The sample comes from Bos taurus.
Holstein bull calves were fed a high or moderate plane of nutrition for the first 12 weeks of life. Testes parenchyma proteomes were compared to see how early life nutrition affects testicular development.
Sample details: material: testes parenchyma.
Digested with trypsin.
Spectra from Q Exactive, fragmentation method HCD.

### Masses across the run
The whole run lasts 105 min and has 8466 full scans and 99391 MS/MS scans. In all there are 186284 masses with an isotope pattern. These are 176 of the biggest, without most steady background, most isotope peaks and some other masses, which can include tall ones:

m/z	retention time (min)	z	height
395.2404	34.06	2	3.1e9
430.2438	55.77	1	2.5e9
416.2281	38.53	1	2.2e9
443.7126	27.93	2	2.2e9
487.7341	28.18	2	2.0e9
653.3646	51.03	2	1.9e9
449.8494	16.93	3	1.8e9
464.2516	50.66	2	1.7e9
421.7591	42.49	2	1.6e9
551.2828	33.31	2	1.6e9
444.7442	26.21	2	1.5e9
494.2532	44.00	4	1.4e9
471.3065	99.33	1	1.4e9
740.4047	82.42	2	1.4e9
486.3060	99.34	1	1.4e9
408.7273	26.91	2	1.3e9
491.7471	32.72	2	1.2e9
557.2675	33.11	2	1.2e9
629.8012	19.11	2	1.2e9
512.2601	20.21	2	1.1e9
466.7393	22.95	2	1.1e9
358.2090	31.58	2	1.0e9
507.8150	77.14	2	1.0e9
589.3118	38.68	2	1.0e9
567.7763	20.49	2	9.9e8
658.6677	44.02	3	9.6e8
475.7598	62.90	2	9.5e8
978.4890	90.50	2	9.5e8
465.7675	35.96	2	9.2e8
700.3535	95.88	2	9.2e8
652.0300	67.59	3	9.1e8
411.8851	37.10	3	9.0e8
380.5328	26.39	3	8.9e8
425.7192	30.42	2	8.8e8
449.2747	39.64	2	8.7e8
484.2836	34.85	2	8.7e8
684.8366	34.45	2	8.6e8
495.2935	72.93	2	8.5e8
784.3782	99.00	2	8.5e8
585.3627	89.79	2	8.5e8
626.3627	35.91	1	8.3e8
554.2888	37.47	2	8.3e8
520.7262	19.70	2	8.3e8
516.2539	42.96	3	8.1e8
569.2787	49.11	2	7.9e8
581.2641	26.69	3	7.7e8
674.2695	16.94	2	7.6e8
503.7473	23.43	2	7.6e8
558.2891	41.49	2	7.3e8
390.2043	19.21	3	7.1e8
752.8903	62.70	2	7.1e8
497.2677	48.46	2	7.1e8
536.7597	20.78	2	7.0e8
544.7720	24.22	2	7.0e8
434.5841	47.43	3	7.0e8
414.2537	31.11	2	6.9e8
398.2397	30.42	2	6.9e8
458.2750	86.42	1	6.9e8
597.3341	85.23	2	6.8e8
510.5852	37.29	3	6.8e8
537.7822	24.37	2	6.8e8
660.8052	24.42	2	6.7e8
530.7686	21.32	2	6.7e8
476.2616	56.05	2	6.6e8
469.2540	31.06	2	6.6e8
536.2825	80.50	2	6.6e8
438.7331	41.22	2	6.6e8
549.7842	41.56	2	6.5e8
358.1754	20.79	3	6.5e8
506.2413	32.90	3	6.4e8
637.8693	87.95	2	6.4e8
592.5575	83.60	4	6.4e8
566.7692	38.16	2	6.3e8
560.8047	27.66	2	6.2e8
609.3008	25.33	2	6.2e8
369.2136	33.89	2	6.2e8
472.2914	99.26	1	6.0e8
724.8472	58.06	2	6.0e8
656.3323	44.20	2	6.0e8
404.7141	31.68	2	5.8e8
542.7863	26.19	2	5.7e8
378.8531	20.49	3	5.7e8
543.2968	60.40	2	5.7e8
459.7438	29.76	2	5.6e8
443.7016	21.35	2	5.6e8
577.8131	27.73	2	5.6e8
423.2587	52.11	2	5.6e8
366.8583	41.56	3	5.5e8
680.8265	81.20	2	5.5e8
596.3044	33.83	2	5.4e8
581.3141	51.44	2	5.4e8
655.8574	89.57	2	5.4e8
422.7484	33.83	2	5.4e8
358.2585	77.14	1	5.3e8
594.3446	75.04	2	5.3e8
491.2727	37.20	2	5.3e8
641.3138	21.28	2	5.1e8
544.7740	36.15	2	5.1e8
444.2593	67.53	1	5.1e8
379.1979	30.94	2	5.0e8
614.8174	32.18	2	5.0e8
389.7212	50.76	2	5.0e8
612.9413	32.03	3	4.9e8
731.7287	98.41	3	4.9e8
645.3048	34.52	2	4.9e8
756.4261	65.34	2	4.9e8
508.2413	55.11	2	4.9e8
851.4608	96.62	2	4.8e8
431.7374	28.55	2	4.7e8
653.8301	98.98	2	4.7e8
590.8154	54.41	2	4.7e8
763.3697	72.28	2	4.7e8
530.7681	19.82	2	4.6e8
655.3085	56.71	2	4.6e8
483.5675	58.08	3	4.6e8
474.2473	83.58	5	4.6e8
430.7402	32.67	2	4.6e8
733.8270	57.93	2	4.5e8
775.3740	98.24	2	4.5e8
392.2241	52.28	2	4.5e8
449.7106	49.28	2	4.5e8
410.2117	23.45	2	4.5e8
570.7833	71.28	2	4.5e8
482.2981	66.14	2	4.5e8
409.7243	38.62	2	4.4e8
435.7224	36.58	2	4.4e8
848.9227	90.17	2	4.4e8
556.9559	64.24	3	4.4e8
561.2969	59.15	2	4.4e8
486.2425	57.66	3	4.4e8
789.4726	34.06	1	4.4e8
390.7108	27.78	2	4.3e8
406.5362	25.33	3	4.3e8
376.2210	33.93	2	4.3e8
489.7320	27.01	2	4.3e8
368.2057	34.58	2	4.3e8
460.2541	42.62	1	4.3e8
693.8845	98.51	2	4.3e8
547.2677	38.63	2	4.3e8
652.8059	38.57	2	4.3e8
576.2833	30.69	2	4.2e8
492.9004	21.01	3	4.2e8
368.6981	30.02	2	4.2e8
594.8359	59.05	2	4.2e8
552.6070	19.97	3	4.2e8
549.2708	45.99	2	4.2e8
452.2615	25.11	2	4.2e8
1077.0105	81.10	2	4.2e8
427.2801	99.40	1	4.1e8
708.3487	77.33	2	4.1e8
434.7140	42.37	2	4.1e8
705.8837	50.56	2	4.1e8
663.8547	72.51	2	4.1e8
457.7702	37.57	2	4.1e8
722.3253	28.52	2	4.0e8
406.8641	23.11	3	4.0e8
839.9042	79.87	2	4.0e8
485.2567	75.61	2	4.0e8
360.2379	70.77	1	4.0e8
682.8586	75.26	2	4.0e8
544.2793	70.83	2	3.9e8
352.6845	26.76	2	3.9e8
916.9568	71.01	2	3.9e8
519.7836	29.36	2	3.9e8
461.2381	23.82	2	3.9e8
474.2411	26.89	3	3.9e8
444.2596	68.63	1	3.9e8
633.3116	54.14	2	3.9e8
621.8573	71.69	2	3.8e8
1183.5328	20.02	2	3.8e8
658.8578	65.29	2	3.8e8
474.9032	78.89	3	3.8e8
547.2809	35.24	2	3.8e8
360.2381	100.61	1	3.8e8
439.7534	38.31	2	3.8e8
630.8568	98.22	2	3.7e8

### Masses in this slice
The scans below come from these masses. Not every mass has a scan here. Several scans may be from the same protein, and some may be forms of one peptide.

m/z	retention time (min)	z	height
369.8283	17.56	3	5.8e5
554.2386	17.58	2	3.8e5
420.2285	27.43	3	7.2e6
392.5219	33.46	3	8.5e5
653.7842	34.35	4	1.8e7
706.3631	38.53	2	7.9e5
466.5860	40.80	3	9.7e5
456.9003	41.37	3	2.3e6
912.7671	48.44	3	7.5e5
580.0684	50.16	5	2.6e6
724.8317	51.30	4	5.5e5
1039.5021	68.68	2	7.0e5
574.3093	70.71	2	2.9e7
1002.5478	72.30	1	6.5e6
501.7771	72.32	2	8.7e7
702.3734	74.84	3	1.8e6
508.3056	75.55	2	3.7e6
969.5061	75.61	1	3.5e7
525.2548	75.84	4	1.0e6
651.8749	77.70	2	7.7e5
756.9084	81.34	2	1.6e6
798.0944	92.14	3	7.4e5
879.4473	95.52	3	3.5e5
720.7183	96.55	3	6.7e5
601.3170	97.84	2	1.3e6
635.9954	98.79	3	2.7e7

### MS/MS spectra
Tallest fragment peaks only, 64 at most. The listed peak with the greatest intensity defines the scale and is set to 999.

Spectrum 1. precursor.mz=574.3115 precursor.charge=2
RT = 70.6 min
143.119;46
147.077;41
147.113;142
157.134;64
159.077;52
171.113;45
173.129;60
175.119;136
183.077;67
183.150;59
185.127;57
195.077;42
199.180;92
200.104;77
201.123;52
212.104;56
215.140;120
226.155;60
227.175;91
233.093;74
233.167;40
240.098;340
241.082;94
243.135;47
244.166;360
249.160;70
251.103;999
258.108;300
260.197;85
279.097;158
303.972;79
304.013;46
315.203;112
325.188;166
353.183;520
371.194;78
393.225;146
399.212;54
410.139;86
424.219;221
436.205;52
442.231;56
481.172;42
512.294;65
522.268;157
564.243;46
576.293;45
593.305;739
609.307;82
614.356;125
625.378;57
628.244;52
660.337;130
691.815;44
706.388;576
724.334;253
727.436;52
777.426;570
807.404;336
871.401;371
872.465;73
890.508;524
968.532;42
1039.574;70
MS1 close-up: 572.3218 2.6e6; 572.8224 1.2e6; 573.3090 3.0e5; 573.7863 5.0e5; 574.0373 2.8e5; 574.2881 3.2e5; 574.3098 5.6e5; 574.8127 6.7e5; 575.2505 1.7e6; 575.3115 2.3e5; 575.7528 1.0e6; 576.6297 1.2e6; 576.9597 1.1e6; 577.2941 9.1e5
Putative peptide: EQLAIAEFAR
Reliability: high, 99%
Protein: T-complex protein 1 subunit alpha (TCP1, Q32L40)
Peak labels: int LA-CO (157.134) | y1 (175.119) | int LA (185.127) | b2-H2O (240.098) | b2-NH3 (241.082) | b2 (258.108) | b3-H2O (353.183) | b3 (371.194) | y3 (393.225) | b4-H2O (424.219) | b4 (442.231) | y4 (522.268) | y5 (593.305) | y6 (706.388) | y7 (777.426) | y8 (890.508)

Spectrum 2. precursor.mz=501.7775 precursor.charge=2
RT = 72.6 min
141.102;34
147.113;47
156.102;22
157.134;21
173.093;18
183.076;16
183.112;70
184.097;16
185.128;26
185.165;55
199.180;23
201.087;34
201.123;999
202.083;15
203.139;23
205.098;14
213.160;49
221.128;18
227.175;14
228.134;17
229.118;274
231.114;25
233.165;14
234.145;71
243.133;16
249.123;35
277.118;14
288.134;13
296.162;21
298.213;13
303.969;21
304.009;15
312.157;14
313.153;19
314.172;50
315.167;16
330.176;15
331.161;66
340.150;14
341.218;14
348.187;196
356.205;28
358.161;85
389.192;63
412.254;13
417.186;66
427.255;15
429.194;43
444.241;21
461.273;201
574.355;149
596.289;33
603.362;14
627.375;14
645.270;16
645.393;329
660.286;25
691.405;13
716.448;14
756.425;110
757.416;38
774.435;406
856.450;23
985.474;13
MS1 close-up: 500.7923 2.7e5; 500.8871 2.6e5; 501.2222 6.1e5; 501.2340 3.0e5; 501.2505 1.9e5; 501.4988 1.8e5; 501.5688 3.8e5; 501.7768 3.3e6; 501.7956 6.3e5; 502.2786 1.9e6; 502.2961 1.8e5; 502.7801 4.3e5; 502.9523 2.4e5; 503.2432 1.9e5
Putative peptide: DLEALLNSK
Reliability: high, 99%
Protein: Prelamin-A/C (LMNA, A0AAA9SIS5)
Peak labels: y1 (147.113) | int AL-CO (157.134) | int EA-CO (173.093) | int EA-H2O (183.076) | int AL (185.128) | int LL-CO (199.180) | int EA (201.087) | a2 (201.123) | int NS (202.083) | int LL (227.175) | int LN (228.134) | b2 (229.118) | y2 (234.145) | int LE (243.133) | int LEA-H2O (296.162) | int ALL (298.213) | int LEA (314.172) | int LNS (315.167) | y3-H2O (330.176) | y3-NH3 (331.161) | b3-H2O (340.150) | int LLN (341.218) | y3 (348.187) | b3 (358.161) | int ALLN (412.254) | int LEAL (427.255) | b4 (429.194) | y4-NH3 (444.241) | y4 (461.273) | y5 (574.355) | y6 (645.393) | y7-H2O (756.425) | y7-NH3 (757.416) | y7 (774.435)

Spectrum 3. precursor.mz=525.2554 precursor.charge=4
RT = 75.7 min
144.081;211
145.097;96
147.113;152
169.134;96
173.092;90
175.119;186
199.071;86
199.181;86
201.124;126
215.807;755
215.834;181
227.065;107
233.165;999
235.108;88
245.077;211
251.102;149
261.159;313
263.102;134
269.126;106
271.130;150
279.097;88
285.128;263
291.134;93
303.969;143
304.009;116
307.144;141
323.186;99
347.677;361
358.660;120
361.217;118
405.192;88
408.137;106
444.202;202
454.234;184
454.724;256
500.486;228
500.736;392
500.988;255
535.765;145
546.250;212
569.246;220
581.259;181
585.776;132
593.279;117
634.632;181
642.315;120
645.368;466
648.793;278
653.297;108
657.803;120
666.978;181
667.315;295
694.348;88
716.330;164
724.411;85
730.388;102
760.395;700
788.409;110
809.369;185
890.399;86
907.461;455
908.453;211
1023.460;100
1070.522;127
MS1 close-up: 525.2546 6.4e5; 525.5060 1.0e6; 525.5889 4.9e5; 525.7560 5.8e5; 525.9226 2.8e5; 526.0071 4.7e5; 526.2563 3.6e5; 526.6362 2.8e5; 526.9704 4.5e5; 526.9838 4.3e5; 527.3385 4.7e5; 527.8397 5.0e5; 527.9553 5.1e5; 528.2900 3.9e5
Putative peptide: VPGNYHFLFDVDLHHC(+57.02)K
Reliability: high, 99%
Protein: Protein HP-20 homolog (Q2KIT0)
Peak labels: y1 (147.113) | a2 (169.134) | int PGN (269.126) | y4++ (291.134) | y2 (307.144) | y5++ (347.677) | y6++ (405.192) | y3 (444.202) | y7++ (454.724) | y16++++ (500.486) | y16++++ 13C (500.736) | y16++++ 13C2 (500.988) | int PGNYH (569.246) | y4 (581.259) | y9++ (585.776) | y15+++ (634.632) | y10++ (642.315) | y16+++ (666.978) | y16+++ 13C (667.315) | y5 (694.348) | y6 (809.369) | y7 (908.453) | y8 (1023.460)

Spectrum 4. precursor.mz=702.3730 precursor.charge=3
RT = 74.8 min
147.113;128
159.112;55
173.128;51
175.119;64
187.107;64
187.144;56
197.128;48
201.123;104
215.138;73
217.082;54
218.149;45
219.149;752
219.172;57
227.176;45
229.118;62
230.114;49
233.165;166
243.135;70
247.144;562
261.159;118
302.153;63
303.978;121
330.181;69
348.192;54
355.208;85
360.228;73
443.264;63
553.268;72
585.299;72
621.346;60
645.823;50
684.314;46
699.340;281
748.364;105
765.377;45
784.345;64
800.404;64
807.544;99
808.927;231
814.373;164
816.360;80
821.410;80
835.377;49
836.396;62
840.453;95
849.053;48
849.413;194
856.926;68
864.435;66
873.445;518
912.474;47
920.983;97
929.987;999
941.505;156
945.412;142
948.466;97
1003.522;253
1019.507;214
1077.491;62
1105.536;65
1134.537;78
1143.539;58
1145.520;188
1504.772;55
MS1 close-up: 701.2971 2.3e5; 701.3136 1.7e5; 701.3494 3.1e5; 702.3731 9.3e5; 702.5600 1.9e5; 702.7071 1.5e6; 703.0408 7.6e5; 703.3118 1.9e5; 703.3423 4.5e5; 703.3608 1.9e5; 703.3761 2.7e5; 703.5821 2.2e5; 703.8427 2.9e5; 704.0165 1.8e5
Putative peptide: VFLENVIRDAVTYTEHAK
Reliability: medium, 65%
Runners-up: VFLENVLRDAVTYTEHAK (very low, 35%)
Mass alone cannot separate the I and L versions.
Protein: Histone H4 (P62803)
Peak labels under the best match: y1 (147.113) | y2-NH3 (201.123) | int LE-CO (215.138) | y2 (218.149) | a2 (219.149) | int FL-CO (233.165) | int LE (243.135) | b2 (247.144) | int FL (261.159) | y3 (355.208) | b3 (360.228) | y5 (585.299) | y11++ (645.823) | y6 (748.364) | y14-NH3++ (800.404) | y14++ (808.927) | y7 (849.413) | y15-H2O++ (864.435) | y15++ (873.445) | y16-H2O++ (920.983) | y16++ (929.987) | y17++ (1003.522) | y9 (1019.507) | y10 (1134.537)

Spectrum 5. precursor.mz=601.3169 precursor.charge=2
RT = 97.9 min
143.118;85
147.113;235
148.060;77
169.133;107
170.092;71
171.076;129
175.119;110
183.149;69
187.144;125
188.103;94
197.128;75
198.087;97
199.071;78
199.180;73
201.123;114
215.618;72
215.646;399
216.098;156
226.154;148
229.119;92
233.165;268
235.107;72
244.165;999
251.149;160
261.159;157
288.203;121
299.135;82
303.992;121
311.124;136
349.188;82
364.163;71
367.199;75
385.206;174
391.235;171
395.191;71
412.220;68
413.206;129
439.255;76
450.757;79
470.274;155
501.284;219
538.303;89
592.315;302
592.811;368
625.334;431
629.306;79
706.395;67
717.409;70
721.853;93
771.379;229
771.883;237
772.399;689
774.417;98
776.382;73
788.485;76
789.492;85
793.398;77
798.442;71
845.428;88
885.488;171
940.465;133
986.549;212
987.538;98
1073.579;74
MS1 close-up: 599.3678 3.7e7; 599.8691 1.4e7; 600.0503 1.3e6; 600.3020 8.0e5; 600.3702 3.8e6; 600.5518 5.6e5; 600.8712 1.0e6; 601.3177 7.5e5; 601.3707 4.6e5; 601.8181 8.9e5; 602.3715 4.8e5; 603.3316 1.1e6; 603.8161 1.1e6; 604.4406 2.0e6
Putative peptide: QSTLFSFFPK
Reliability: high, 99%
Protein: DNA mismatch repair protein (MSH6, A0AAA9SZP1)
Peak labels: y1 (147.113) | a2 (188.103) | b2-H2O (198.087) | b2-NH3 (199.071) | b2 (216.098) | y2-H2O (226.154) | int LF-CO (233.165) | int FS (235.107) | y2 (244.165) | int LF (261.159) | b3-H2O (299.135) | y3 (391.235) | b4-H2O (412.220) | b4-NH3 (413.206) | y4 (538.303) | parent-H2O++ (592.315) | y5 (625.334) | y6 (772.399) | y7 (885.488) | b8-H2O (940.465)

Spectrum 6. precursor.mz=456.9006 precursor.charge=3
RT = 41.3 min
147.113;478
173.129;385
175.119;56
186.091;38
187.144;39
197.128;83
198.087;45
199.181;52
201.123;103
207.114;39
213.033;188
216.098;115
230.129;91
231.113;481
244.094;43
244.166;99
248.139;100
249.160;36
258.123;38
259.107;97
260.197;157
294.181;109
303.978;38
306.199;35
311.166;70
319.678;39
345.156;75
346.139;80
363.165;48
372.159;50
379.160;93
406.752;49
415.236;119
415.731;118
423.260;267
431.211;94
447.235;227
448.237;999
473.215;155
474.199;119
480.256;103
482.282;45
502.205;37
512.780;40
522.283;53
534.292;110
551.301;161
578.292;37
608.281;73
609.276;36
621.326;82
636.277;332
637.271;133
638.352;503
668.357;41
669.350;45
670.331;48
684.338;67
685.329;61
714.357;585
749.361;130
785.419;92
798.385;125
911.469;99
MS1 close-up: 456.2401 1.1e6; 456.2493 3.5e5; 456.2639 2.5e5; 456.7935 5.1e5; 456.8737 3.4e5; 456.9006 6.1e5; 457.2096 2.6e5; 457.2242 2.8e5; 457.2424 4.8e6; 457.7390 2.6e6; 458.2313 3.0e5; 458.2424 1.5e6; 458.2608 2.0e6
Putative peptide: AGDTILNSDHIGR
Reliability: fairly high, 90%
Protein: Large ribosomal subunit protein uL2m (MRPL2, Q2TA12)
Peak labels: y1 (175.119) | a3 (216.098) | b3 (244.094) | y8-H2O++ (447.235) | y4 (482.282) | y9++ (512.780) | y6 (684.338) | y7 (798.385) | y8 (911.469)

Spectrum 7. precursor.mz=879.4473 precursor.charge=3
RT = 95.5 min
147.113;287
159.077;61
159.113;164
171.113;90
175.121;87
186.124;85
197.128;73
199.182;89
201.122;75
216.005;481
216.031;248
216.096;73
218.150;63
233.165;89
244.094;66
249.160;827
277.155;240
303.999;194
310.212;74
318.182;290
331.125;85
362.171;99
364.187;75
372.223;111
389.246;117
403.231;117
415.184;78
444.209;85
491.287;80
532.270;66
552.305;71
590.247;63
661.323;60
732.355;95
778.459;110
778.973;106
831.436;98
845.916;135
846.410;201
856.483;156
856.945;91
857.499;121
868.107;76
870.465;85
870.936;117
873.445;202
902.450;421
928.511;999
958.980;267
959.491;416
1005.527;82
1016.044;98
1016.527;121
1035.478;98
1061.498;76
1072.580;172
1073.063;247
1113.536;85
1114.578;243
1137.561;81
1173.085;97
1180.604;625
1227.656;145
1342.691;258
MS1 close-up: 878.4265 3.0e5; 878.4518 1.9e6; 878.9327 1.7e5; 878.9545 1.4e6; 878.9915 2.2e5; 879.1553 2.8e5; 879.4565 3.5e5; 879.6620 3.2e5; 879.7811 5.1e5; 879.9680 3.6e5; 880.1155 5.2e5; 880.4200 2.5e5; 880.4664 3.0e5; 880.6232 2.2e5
Putative peptide: YISENLIIN(+0.98)TDELGRDC(+57.02)LINAAK
Reliability: medium, 70%
Protein: T-complex protein 1 subunit alpha (TCP1, Q32L40), if the peptide is right
Peak labels: y1 (147.113) | int LG (171.113) | y2-NH3 (201.122) | int EN-CO (216.096) | y2 (218.150) | int EN (244.094) | a2 (249.160) | b2 (277.155) | int SEN (331.125) | b3 (364.187) | y4 (403.231) | int DELG (415.184) | int ISEN (444.209) | b5-NH3 (590.247) | y15++ (845.916) | parent-H2O+++ (873.445) | y16++ (902.450) | b8-H2O (928.511) | y21++ (1180.604) | y12-NH3 (1342.691)

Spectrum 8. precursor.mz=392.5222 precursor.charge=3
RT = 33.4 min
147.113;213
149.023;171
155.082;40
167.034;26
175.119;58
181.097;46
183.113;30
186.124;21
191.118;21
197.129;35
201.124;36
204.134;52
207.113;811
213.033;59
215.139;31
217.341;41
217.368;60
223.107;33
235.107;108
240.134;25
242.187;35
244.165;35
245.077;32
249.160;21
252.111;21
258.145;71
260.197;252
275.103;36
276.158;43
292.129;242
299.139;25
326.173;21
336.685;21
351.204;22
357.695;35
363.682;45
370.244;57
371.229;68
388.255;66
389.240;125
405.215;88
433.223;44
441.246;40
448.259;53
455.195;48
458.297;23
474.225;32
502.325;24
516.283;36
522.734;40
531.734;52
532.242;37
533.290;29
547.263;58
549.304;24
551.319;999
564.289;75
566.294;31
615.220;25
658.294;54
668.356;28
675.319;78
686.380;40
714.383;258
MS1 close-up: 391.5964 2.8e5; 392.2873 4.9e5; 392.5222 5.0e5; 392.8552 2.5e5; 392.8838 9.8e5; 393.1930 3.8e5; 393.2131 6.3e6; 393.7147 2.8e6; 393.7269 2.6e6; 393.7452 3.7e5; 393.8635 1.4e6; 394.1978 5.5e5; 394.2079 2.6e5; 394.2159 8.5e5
Putative peptide: IDTC(+57.02)HTPFGK
Reliability: fairly high, 90%
Protein: DNA mismatch repair protein (MSH6, A0AAA9SZP1)
Peak labels: y1 (147.113) | y2-H2O (186.124) | a2 (201.124) | y2 (204.134) | y3 (351.204) | y4 (448.259) | y8++ (474.225) | y9-H2O++ (522.734) | y9++ (531.734) | y5 (549.304) | y6-H2O (668.356)

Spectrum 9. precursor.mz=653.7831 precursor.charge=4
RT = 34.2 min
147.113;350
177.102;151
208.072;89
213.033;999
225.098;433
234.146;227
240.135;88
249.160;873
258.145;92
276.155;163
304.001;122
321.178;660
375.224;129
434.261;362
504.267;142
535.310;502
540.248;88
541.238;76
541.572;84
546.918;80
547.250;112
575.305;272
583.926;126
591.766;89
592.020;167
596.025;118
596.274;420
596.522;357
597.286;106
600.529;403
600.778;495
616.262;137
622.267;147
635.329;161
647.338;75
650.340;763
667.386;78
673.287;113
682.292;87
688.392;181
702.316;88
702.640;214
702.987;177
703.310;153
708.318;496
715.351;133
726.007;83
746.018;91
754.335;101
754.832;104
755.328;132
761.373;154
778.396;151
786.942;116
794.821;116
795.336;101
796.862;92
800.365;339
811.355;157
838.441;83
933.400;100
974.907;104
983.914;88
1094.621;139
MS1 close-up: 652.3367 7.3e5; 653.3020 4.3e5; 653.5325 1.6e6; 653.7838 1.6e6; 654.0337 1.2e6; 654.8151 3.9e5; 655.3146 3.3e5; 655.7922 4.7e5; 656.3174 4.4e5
Putative peptide: no reliable match

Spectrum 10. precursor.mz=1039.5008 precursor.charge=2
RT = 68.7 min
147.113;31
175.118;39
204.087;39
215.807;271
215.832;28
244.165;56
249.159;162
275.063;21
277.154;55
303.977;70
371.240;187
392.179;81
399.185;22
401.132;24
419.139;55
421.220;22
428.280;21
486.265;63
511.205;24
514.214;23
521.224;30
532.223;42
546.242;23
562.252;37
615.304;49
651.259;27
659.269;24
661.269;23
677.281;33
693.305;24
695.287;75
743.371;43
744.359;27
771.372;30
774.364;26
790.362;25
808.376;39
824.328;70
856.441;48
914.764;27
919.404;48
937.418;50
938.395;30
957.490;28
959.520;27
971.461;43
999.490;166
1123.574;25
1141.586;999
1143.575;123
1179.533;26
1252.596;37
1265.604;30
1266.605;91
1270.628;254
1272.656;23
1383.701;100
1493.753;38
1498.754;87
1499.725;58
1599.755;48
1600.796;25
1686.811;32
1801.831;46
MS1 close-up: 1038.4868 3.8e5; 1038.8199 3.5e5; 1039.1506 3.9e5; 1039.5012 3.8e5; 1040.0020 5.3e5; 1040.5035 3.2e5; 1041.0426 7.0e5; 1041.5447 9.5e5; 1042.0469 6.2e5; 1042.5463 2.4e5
Putative peptide: YIDSTDLEPSTLQEDPVR
Reliability: high, 99%
Protein: CTP synthase (CTPS1, F6QNF3)
Peak labels: y1 (175.118) | a2 (249.159) | b2 (277.154) | y3 (371.240) | b3 (392.179) | int DSTD (419.139) | y4 (486.265) | b5-H2O (562.252) | y5 (615.304) | b6-H2O (677.281) | b6 (695.287) | y6 (743.371) | b7-H2O (790.362) | b7 (808.376) | y7 (856.441) | b8-H2O (919.404) | b8 (937.418) | y8 (957.490) | y10-H2O (1123.574) | y10 (1141.586) | y11-H2O (1252.596) | y11 (1270.628) | y12 (1383.701) | y13 (1498.754) | y14 (1599.755) | y15 (1686.811) | y16 (1801.831)

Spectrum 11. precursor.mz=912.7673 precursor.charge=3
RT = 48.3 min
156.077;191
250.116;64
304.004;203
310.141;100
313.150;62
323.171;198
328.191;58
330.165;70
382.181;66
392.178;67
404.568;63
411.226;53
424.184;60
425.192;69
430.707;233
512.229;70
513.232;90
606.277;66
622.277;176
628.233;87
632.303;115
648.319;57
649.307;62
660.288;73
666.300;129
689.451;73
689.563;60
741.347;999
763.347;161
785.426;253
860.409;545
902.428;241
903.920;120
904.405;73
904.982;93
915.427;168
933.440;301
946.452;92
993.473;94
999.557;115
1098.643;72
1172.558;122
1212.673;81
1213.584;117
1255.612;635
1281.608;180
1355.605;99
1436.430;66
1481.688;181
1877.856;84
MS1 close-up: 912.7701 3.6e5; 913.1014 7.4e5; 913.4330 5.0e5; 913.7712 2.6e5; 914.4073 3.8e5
Putative peptide: HATPGPSPTSPPQPPDPSQPPPGPMQH
Reliability: fairly high, 90%
Protein: E3 ubiquitin-protein ligase PPP1R11 (A0AAA9TT39)
Peak labels: y1 (156.077) | int PPD (310.141) | int PSQ (313.150) | int PPQ (323.171) | y7++ (382.181) | y8++ (430.707) | y4 (512.229) | int PPQPPD (632.303) | b7 (648.319) | y6 (666.300) | y14++ (741.347) | y7 (763.347) | y8 (860.409) | y17++ (902.428) | b10-H2O (915.427) | b10 (933.440) | y11 (1172.558) | b13 (1255.612) | y14 (1481.688)

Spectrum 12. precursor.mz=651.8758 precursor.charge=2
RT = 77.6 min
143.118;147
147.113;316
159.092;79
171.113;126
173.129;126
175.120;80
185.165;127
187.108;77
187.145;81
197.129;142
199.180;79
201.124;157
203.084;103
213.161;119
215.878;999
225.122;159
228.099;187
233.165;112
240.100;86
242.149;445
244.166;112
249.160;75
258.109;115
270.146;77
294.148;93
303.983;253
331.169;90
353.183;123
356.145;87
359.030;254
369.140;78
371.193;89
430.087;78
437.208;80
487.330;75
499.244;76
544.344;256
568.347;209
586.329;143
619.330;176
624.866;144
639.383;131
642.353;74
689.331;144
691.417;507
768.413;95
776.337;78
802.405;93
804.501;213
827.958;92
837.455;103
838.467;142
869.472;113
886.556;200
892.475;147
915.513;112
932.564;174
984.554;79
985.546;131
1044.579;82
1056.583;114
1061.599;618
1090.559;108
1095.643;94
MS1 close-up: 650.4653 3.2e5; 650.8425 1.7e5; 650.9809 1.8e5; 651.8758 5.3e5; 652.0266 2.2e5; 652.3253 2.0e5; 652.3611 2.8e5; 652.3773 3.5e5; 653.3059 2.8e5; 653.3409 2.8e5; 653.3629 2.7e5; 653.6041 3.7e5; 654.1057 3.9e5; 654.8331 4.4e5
Putative peptide: LQEQIFGLQVK
Reliability: high, 99%
Protein: Jade family PHD finger 3 (JADE3, G3X6H5)
Peak labels: y1 (147.113) | b2-NH3 (225.122) | b2 (242.149) | b3-H2O (353.183) | b3 (371.193) | y4 (487.330) | b4 (499.244) | y5 (544.344) | y10-H2O++ (586.329) | y6 (691.417) | y7 (804.501) | y8-NH3 (915.513) | y8 (932.564) | y9-NH3 (1044.579) | y9 (1061.599)

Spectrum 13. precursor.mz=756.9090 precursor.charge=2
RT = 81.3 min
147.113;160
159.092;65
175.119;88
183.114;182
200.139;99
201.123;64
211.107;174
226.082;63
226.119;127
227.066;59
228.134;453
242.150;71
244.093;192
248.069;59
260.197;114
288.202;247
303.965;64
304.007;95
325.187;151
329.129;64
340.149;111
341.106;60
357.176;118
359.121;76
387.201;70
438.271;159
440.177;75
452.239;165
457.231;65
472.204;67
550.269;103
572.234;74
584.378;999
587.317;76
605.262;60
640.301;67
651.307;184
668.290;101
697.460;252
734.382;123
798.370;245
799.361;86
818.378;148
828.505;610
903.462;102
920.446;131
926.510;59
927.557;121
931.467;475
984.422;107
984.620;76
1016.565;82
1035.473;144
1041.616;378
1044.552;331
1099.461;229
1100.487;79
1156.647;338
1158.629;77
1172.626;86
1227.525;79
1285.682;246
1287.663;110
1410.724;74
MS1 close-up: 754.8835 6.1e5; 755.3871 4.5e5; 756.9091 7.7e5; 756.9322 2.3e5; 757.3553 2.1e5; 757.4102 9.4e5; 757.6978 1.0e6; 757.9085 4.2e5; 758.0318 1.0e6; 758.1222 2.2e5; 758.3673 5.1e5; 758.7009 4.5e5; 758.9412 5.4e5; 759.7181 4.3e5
Putative peptide: LNEDGGVMLPQVLK
Reliability: high, 99%
Protein: DNA mismatch repair protein (MSH6, A0AAA9SZP1)
Peak labels: y1 (147.113) | a2 (200.139) | b2-NH3 (211.107) | int NE-H2O (226.082) | int PQ (226.119) | b2 (228.134) | int NE (244.093) | y2 (260.197) | int PQV (325.187) | b3-NH3 (340.149) | int NED-H2O (341.106) | b3 (357.176) | int NED (359.121) | int LPQV (438.271) | b4 (472.204) | y5 (584.378) | b7-NH3 (668.290) | y6 (697.460) | y7 (828.505) | y10 (1041.616) | y11 (1156.647) | y12 (1285.682)
Probable co-eluting peptide: C(+57.02)SVIRDSLLQDGEFTM(+15.99)DLR (3+, m/z 757.70): y1 (175.119) | b2 (248.069) | y2 (288.202) | y4 (550.269) | b7 (818.378) | b8 (931.467) | b9 (1044.552) | y10 (1227.525)

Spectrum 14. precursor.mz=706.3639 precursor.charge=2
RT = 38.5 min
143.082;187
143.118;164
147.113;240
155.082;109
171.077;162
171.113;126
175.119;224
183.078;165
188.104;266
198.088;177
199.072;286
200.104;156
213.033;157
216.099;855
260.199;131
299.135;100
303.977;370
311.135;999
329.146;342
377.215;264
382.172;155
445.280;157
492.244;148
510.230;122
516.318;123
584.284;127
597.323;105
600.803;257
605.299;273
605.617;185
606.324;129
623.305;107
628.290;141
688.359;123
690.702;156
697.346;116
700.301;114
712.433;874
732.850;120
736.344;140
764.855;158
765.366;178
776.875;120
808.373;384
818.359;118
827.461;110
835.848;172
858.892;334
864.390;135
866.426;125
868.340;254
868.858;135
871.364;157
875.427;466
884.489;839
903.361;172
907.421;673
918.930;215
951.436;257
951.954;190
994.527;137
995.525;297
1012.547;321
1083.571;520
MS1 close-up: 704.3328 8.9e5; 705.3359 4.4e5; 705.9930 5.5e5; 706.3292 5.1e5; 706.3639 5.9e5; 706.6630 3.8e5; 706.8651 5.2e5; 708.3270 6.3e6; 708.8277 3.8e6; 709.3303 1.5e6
Putative peptide: EAQAQGDPVANAIK
Reliability: high, 99%
Protein: Ribosome quality control complex subunit NEMF (NEMF, A0A3Q1MSI2)
Peak labels: y1 (147.113) | b2-H2O (183.078) | y2 (260.199) | b3-H2O (311.135) | b3 (329.146) | b4-H2O (382.172) | y4 (445.280) | b5-H2O (510.230) | y5 (516.318) | y12-H2O++ (597.323) | y12++ (606.324) | parent-H2O++ (697.346) | b7 (700.301) | y7 (712.433) | y8 (827.461) | y9 (884.489) | y10-H2O (994.527) | y10-NH3 (995.525) | y10 (1012.547) | y11 (1083.571)

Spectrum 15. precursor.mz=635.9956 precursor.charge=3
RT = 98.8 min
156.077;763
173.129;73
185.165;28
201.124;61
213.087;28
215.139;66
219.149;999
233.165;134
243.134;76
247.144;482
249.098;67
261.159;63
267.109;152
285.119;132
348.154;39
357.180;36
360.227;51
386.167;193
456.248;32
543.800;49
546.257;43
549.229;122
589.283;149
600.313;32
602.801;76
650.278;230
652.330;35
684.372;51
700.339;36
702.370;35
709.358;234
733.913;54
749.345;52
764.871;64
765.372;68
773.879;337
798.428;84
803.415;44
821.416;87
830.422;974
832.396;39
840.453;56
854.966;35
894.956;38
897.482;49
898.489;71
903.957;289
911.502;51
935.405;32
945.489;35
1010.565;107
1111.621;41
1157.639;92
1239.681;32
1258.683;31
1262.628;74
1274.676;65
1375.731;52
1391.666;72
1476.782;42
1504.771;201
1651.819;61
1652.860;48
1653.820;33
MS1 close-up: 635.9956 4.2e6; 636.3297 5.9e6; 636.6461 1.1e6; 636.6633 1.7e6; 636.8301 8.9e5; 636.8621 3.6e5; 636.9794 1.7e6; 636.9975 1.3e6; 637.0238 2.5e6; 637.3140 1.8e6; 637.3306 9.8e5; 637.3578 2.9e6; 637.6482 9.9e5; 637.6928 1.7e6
Putative peptide: VFLENVIRDAVTYTEH
Reliability: low, 50%
Runners-up: VFLENVLRDAVTYTEH (low, 50%)
Mass alone cannot separate the I and L versions.
Protein: Histone H4 (P62803)
Peak labels under the best match: y1 (156.077) | int VT-CO (173.129) | int VT (201.124) | int LE-CO (215.139) | a2 (219.149) | int FL-CO (233.165) | int LE (243.134) | b2 (247.144) | int FL (261.159) | y2-H2O (267.109) | y2 (285.119) | int LEN (357.180) | b3 (360.227) | y3 (386.167) | int LENV (456.248) | b9++ (543.800) | y9++ (546.257) | y4 (549.229) | y10++ (602.801) | y5 (650.278) | y11++ (652.330) | b6-H2O (684.372) | y12++ (709.358) | y6 (749.345) | y13-H2O++ (764.871) | y13-NH3++ (765.372) | y13++ (773.879) | y14-H2O++ (821.416) | y14++ (830.422) | y15-H2O++ (894.956) | y15++ (903.957) | y8 (935.405) | b10 (1157.639) | b11-NH3 (1239.681)

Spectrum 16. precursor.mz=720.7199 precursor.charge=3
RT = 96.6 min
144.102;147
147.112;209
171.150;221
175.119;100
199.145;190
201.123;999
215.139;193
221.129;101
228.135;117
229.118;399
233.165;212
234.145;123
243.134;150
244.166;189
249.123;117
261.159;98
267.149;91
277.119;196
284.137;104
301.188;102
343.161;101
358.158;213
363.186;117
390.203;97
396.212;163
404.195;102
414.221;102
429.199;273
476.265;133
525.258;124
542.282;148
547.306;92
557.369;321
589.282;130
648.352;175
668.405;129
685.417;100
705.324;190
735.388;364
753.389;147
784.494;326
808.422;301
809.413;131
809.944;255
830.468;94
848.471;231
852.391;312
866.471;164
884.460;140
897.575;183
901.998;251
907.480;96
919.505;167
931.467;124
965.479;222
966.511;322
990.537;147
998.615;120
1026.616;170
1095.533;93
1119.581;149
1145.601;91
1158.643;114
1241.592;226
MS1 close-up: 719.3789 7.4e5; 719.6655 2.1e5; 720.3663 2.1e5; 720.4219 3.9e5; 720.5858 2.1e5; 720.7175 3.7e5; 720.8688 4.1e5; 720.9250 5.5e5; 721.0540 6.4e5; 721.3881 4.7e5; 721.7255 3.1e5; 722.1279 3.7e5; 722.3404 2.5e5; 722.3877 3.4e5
Against scan 2, the neutral mass is about 1157.60 Da heavier. The peaks in common include that scan's b2, b3, b4 and y1.
Putative peptide: DLEALLNSK(+57.02)EAALSTALSEK
Reliability: medium, 70%
Protein: Prelamin-A/C (LMNA, A0AAA9SIS5), if the peptide is right
Peak labels: y1 (147.112) | a2 (201.123) | int LE-CO (215.139) | int LN (228.135) | b2 (229.118) | int LE (243.134) | b3 (358.158) | y3 (363.186) | b4 (429.199) | y4 (476.265) | b5 (542.282) | y5 (547.306) | y6 (648.352) | y7 (735.388) | y14++ (753.389) | y15++ (809.944) | y8-H2O (830.468) | y8 (848.471) | y16++ (866.471) | y17++ (901.998) | y9 (919.505) | y18++ (966.511) | y10 (990.537) | y11 (1119.581)

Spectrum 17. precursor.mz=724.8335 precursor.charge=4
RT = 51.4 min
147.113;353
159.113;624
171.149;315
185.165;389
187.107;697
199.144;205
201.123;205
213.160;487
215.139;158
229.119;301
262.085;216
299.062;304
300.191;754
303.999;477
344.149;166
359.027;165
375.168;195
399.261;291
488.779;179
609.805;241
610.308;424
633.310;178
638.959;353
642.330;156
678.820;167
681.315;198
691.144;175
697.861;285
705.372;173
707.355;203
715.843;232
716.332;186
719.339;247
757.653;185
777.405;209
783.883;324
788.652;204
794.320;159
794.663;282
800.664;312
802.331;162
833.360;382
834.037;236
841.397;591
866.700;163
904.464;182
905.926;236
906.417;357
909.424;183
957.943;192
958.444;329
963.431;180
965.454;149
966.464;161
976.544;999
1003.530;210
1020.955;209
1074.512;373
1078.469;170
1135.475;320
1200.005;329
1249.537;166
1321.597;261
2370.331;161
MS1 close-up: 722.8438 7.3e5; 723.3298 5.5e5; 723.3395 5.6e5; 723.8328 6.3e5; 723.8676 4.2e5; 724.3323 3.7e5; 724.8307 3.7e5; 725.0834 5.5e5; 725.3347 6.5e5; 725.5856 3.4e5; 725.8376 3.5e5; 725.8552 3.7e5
Putative peptide: SVIVVEDDNDEDGDDLLHHHHVSGSR
Reliability: fairly high, 90%
Protein: a variant or close relative of Prelamin-A/C (LMNA, A0AAA9SIS5)
Peak labels: a2 (159.113) | b2 (187.107) | b3 (300.191) | int VED (344.149) | b4 (399.261) | y6 (642.330) | y12++ (697.861) | y14++ (783.883) | y22+++ (833.360) | y15++ (841.397) | y16++ (905.926) | y17++ (963.431) | y20++ (1135.475) | y21++ (1200.005) | y22++ (1249.537)

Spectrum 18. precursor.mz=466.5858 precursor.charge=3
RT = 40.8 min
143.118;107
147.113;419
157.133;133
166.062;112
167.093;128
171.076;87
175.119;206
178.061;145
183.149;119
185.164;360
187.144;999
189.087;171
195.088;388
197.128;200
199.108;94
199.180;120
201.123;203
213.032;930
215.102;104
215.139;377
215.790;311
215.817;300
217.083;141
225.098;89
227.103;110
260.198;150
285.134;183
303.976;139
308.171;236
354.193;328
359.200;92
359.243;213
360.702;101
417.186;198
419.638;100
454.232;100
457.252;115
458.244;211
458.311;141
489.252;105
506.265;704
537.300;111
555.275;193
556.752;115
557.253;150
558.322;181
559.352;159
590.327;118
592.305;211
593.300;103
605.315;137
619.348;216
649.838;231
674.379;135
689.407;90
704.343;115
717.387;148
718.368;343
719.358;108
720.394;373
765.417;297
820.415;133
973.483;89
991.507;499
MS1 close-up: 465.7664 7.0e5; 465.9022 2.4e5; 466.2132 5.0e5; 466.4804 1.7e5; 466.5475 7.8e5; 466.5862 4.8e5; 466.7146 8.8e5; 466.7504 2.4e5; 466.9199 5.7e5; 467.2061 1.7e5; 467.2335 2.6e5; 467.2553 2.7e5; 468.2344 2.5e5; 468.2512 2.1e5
Putative peptide: VLGHPEPLTGSYK
Reliability: high, 99%
Protein: DNA polymerase alpha subunit B (POLA2, Q58D13)
Peak labels: y1 (147.113) | a2 (185.164) | y3++ (199.108) | b6-H2O++ (308.171) | y4 (454.232) | y5 (555.275) | y11++ (593.300) | y12++ (649.838) | y7 (765.417) | y9-H2O (973.483) | y9 (991.507)

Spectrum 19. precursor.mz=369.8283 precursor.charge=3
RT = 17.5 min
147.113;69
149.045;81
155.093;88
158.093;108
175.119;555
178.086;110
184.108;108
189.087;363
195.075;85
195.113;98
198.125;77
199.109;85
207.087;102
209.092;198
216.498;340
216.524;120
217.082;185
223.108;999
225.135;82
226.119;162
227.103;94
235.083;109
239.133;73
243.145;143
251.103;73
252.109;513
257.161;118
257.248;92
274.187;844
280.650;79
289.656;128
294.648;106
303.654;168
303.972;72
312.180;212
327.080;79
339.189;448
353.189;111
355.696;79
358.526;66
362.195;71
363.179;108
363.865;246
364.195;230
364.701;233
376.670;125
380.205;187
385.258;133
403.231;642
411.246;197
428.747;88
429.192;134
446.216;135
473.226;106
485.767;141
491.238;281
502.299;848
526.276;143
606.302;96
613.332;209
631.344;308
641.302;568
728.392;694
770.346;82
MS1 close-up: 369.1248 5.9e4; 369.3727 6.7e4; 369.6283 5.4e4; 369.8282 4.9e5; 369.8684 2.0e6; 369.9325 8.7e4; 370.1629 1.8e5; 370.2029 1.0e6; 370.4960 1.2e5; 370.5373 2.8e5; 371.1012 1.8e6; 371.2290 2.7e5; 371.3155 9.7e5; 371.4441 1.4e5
Putative peptide: SYSEDDVHR
Reliability: high, 99%
Protein: YTH domain-containing family protein (YTHDF1, E1BAQ2)
Peak labels: y1-NH3 (158.093) | y1 (175.119) | a2 (223.108) | b2 (251.103) | y2 (312.180) | y6-H2O++ (376.670) | y3 (411.246) | y7++ (429.192) | y4 (526.276) | y5 (641.302) | y6 (770.346)

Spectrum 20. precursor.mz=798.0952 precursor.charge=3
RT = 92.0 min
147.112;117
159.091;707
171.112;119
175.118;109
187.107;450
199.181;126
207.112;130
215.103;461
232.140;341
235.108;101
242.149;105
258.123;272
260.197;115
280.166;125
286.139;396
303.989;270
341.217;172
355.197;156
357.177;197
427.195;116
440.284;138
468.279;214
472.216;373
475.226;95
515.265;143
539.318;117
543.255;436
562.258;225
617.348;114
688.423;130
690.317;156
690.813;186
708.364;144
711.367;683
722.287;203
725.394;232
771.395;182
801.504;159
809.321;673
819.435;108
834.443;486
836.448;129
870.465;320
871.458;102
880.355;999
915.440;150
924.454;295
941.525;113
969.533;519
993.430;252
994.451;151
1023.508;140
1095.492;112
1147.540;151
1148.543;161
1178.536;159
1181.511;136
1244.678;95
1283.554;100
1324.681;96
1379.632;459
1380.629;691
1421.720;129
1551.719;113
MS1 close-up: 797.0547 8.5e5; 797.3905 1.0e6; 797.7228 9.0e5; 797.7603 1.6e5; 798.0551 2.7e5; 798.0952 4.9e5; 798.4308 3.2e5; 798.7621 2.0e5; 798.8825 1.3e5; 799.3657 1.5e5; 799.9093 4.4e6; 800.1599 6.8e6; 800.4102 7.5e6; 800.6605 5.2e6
Putative peptide: LLQQQNPPQTGEQELESLVLK
Reliability: fairly high, 90%
Protein: Phosphatidylinositol 3,4,5-trisphosphate 5-phosphatase 2 (INPPL1, E1BBJ7)
Peak labels: y1 (147.112) | a2 (199.181) | y2 (260.197) | y6 (688.423) | b6-NH3 (708.364) | b6 (725.394) | y7 (801.504) | y15++ (834.443) | y11 (1244.678)
Probable co-eluting peptide: DVAWAPSIGLPTSTIASC(+57.02)SQDGR (3+, m/z 797.05): y1 (175.118) | b2 (215.103) | y2 (232.140) | b3 (286.139) | b4 (472.216) | y4 (475.226) | b5 (543.255) | y5 (562.258) | y6 (722.287) | y7 (809.321) | y8 (880.355)

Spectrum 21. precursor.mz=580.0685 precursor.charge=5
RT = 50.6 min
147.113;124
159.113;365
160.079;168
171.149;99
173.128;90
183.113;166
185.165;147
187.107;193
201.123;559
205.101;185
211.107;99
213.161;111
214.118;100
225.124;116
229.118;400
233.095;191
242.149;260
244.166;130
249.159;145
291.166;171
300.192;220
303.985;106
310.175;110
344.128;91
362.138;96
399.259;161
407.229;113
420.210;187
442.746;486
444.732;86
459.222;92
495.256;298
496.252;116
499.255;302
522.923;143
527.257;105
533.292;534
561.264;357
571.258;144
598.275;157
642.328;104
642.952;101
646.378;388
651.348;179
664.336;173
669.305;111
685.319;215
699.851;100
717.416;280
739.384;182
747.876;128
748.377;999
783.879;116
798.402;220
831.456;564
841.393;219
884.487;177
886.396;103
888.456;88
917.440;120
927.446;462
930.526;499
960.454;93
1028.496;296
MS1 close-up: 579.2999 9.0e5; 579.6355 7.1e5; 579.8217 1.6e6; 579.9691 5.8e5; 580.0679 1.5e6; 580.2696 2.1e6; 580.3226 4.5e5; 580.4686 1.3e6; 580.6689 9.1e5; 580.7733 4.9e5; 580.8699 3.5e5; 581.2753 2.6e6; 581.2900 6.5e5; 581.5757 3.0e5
The same neutral mass as scan 17, at another charge. Recurring here: that scan's b2, b3, b4, y6, y14++ and y15++.
Putative peptide: SVIVVEDDNDEDGDDLLHHHHVSGSR
Reliability: fairly high, 90%
Protein: a variant or close relative of Prelamin-A/C (LMNA, A0AAA9SIS5)
Peak labels: a2 (159.113) | b2 (187.107) | b3 (300.192) | b4 (399.259) | y14+++ (522.923) | y9++ (527.257) | y15+++ (561.264) | y6 (642.328) | y14++ (783.879) | y15++ (841.393)
Probable co-eluting peptide: EVVNAIIESGK (2+, m/z 579.82): y1 (147.113) | b2 (229.118) | y3 (291.166) | y4 (420.210) | y5 (533.292) | y6 (646.378) | y7 (717.416) | y8 (831.456) | y9 (930.526)

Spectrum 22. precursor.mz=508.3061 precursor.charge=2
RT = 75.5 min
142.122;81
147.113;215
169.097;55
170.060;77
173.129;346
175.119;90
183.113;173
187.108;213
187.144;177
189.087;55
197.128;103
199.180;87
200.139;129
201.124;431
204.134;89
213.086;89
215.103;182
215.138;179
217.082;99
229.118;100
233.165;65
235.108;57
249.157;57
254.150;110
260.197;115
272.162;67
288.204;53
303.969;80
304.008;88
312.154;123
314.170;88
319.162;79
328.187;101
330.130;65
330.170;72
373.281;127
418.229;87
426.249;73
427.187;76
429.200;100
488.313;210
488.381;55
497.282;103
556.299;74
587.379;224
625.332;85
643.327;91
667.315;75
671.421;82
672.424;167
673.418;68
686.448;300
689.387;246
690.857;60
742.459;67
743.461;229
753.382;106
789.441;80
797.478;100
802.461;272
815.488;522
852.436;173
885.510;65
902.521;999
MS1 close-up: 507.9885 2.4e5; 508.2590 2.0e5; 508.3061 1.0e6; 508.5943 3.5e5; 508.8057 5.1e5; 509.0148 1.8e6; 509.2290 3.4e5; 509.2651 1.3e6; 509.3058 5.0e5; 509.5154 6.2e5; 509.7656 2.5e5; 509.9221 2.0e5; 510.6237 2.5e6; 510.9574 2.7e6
Putative peptide: ISEVVDLLK
Reliability: high, 99%
Protein: DNA mismatch repair protein (MSH6, A0AAA9SZP1)
Peak labels: y1 (147.113) | a2 (173.129) | b2-H2O (183.113) | int VD-CO (187.108) | int SE-CO (189.087) | b2 (201.124) | int VD (215.103) | int SE (217.082) | int EV (229.118) | y2 (260.197) | b3-H2O (312.154) | int VVD (314.170) | int EVV (328.187) | b3 (330.170) | y3 (373.281) | y4 (488.313) | y5 (587.379) | b6 (643.327) | y6 (686.448) | y7-H2O (797.478) | y7 (815.488) | y8 (902.521)

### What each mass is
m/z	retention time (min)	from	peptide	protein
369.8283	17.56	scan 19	SYSEDDVHR	YTHDF1
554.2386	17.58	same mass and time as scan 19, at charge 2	SYSEDDVHR	YTHDF1
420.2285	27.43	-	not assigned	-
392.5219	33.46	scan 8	IDTC(+57.02)HTPFGK	MSH6
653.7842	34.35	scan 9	not assigned	-
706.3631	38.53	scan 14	EAQAQGDPVANAIK	NEMF
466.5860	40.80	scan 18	VLGHPEPLTGSYK	POLA2
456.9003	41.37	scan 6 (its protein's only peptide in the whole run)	AGDTILNSDHIGR	MRPL2 (rests on one peptide)
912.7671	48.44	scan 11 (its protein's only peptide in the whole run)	HATPGPSPTSPPQPPDPSQPPPGPMQH	E3 ubiquitin-protein ligase PPP1R11 (A0AAA9TT39) (rests on one peptide)
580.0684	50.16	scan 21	SVIVVEDDNDEDGDDLLHHHHVSGSR	a variant or close relative of LMNA
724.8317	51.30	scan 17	SVIVVEDDNDEDGDDLLHHHHVSGSR	a variant or close relative of LMNA
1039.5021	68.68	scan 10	YIDSTDLEPSTLQEDPVR	CTPS1
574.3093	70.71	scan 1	EQLAIAEFAR	TCP1
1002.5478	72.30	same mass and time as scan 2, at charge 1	DLEALLNSK	LMNA
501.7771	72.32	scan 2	DLEALLNSK	LMNA
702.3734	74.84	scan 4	VFLENVIRDAVTYTEHAK (I or L uncertain)	Histone H4 (P62803)
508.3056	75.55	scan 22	ISEVVDLLK	MSH6
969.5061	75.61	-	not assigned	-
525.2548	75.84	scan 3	VPGNYHFLFDVDLHHC(+57.02)K	Protein HP-20 homolog (Q2KIT0)
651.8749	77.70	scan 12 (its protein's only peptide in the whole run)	LQEQIFGLQVK	JADE3 (rests on one peptide)
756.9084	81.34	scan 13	LNEDGGVMLPQVLK	MSH6
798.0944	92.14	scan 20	LLQQQNPPQTGEQELESLVLK	INPPL1
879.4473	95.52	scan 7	YISENLIIN(+0.98)TDELGRDC(+57.02)LINAAK (uncertain)	TCP1, if the peptide is right
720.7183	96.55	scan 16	DLEALLNSK(+57.02)EAALSTALSEK (uncertain)	LMNA, if the peptide is right
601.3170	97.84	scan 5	QSTLFSFFPK	MSH6
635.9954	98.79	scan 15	VFLENVIRDAVTYTEH (I or L uncertain)	Histone H4 (P62803)

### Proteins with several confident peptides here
- Scans 2, 17 and 21: 2 peptides of Prelamin-A/C (LMNA, A0AAA9SIS5) or of its close relatives. Scan 16 may belong here too.
- Scans 4 and 15: 2 peptides of Histone H4 (P62803). These scans cover residues 61-78 of its 103 residues.
- Scans 5, 8, 13 and 22: 4 peptides of DNA mismatch repair protein (MSH6, A0AAA9SZP1). These scans cover residues 4-13, 664-677, 779-788 and 822-830 of its 1378 residues.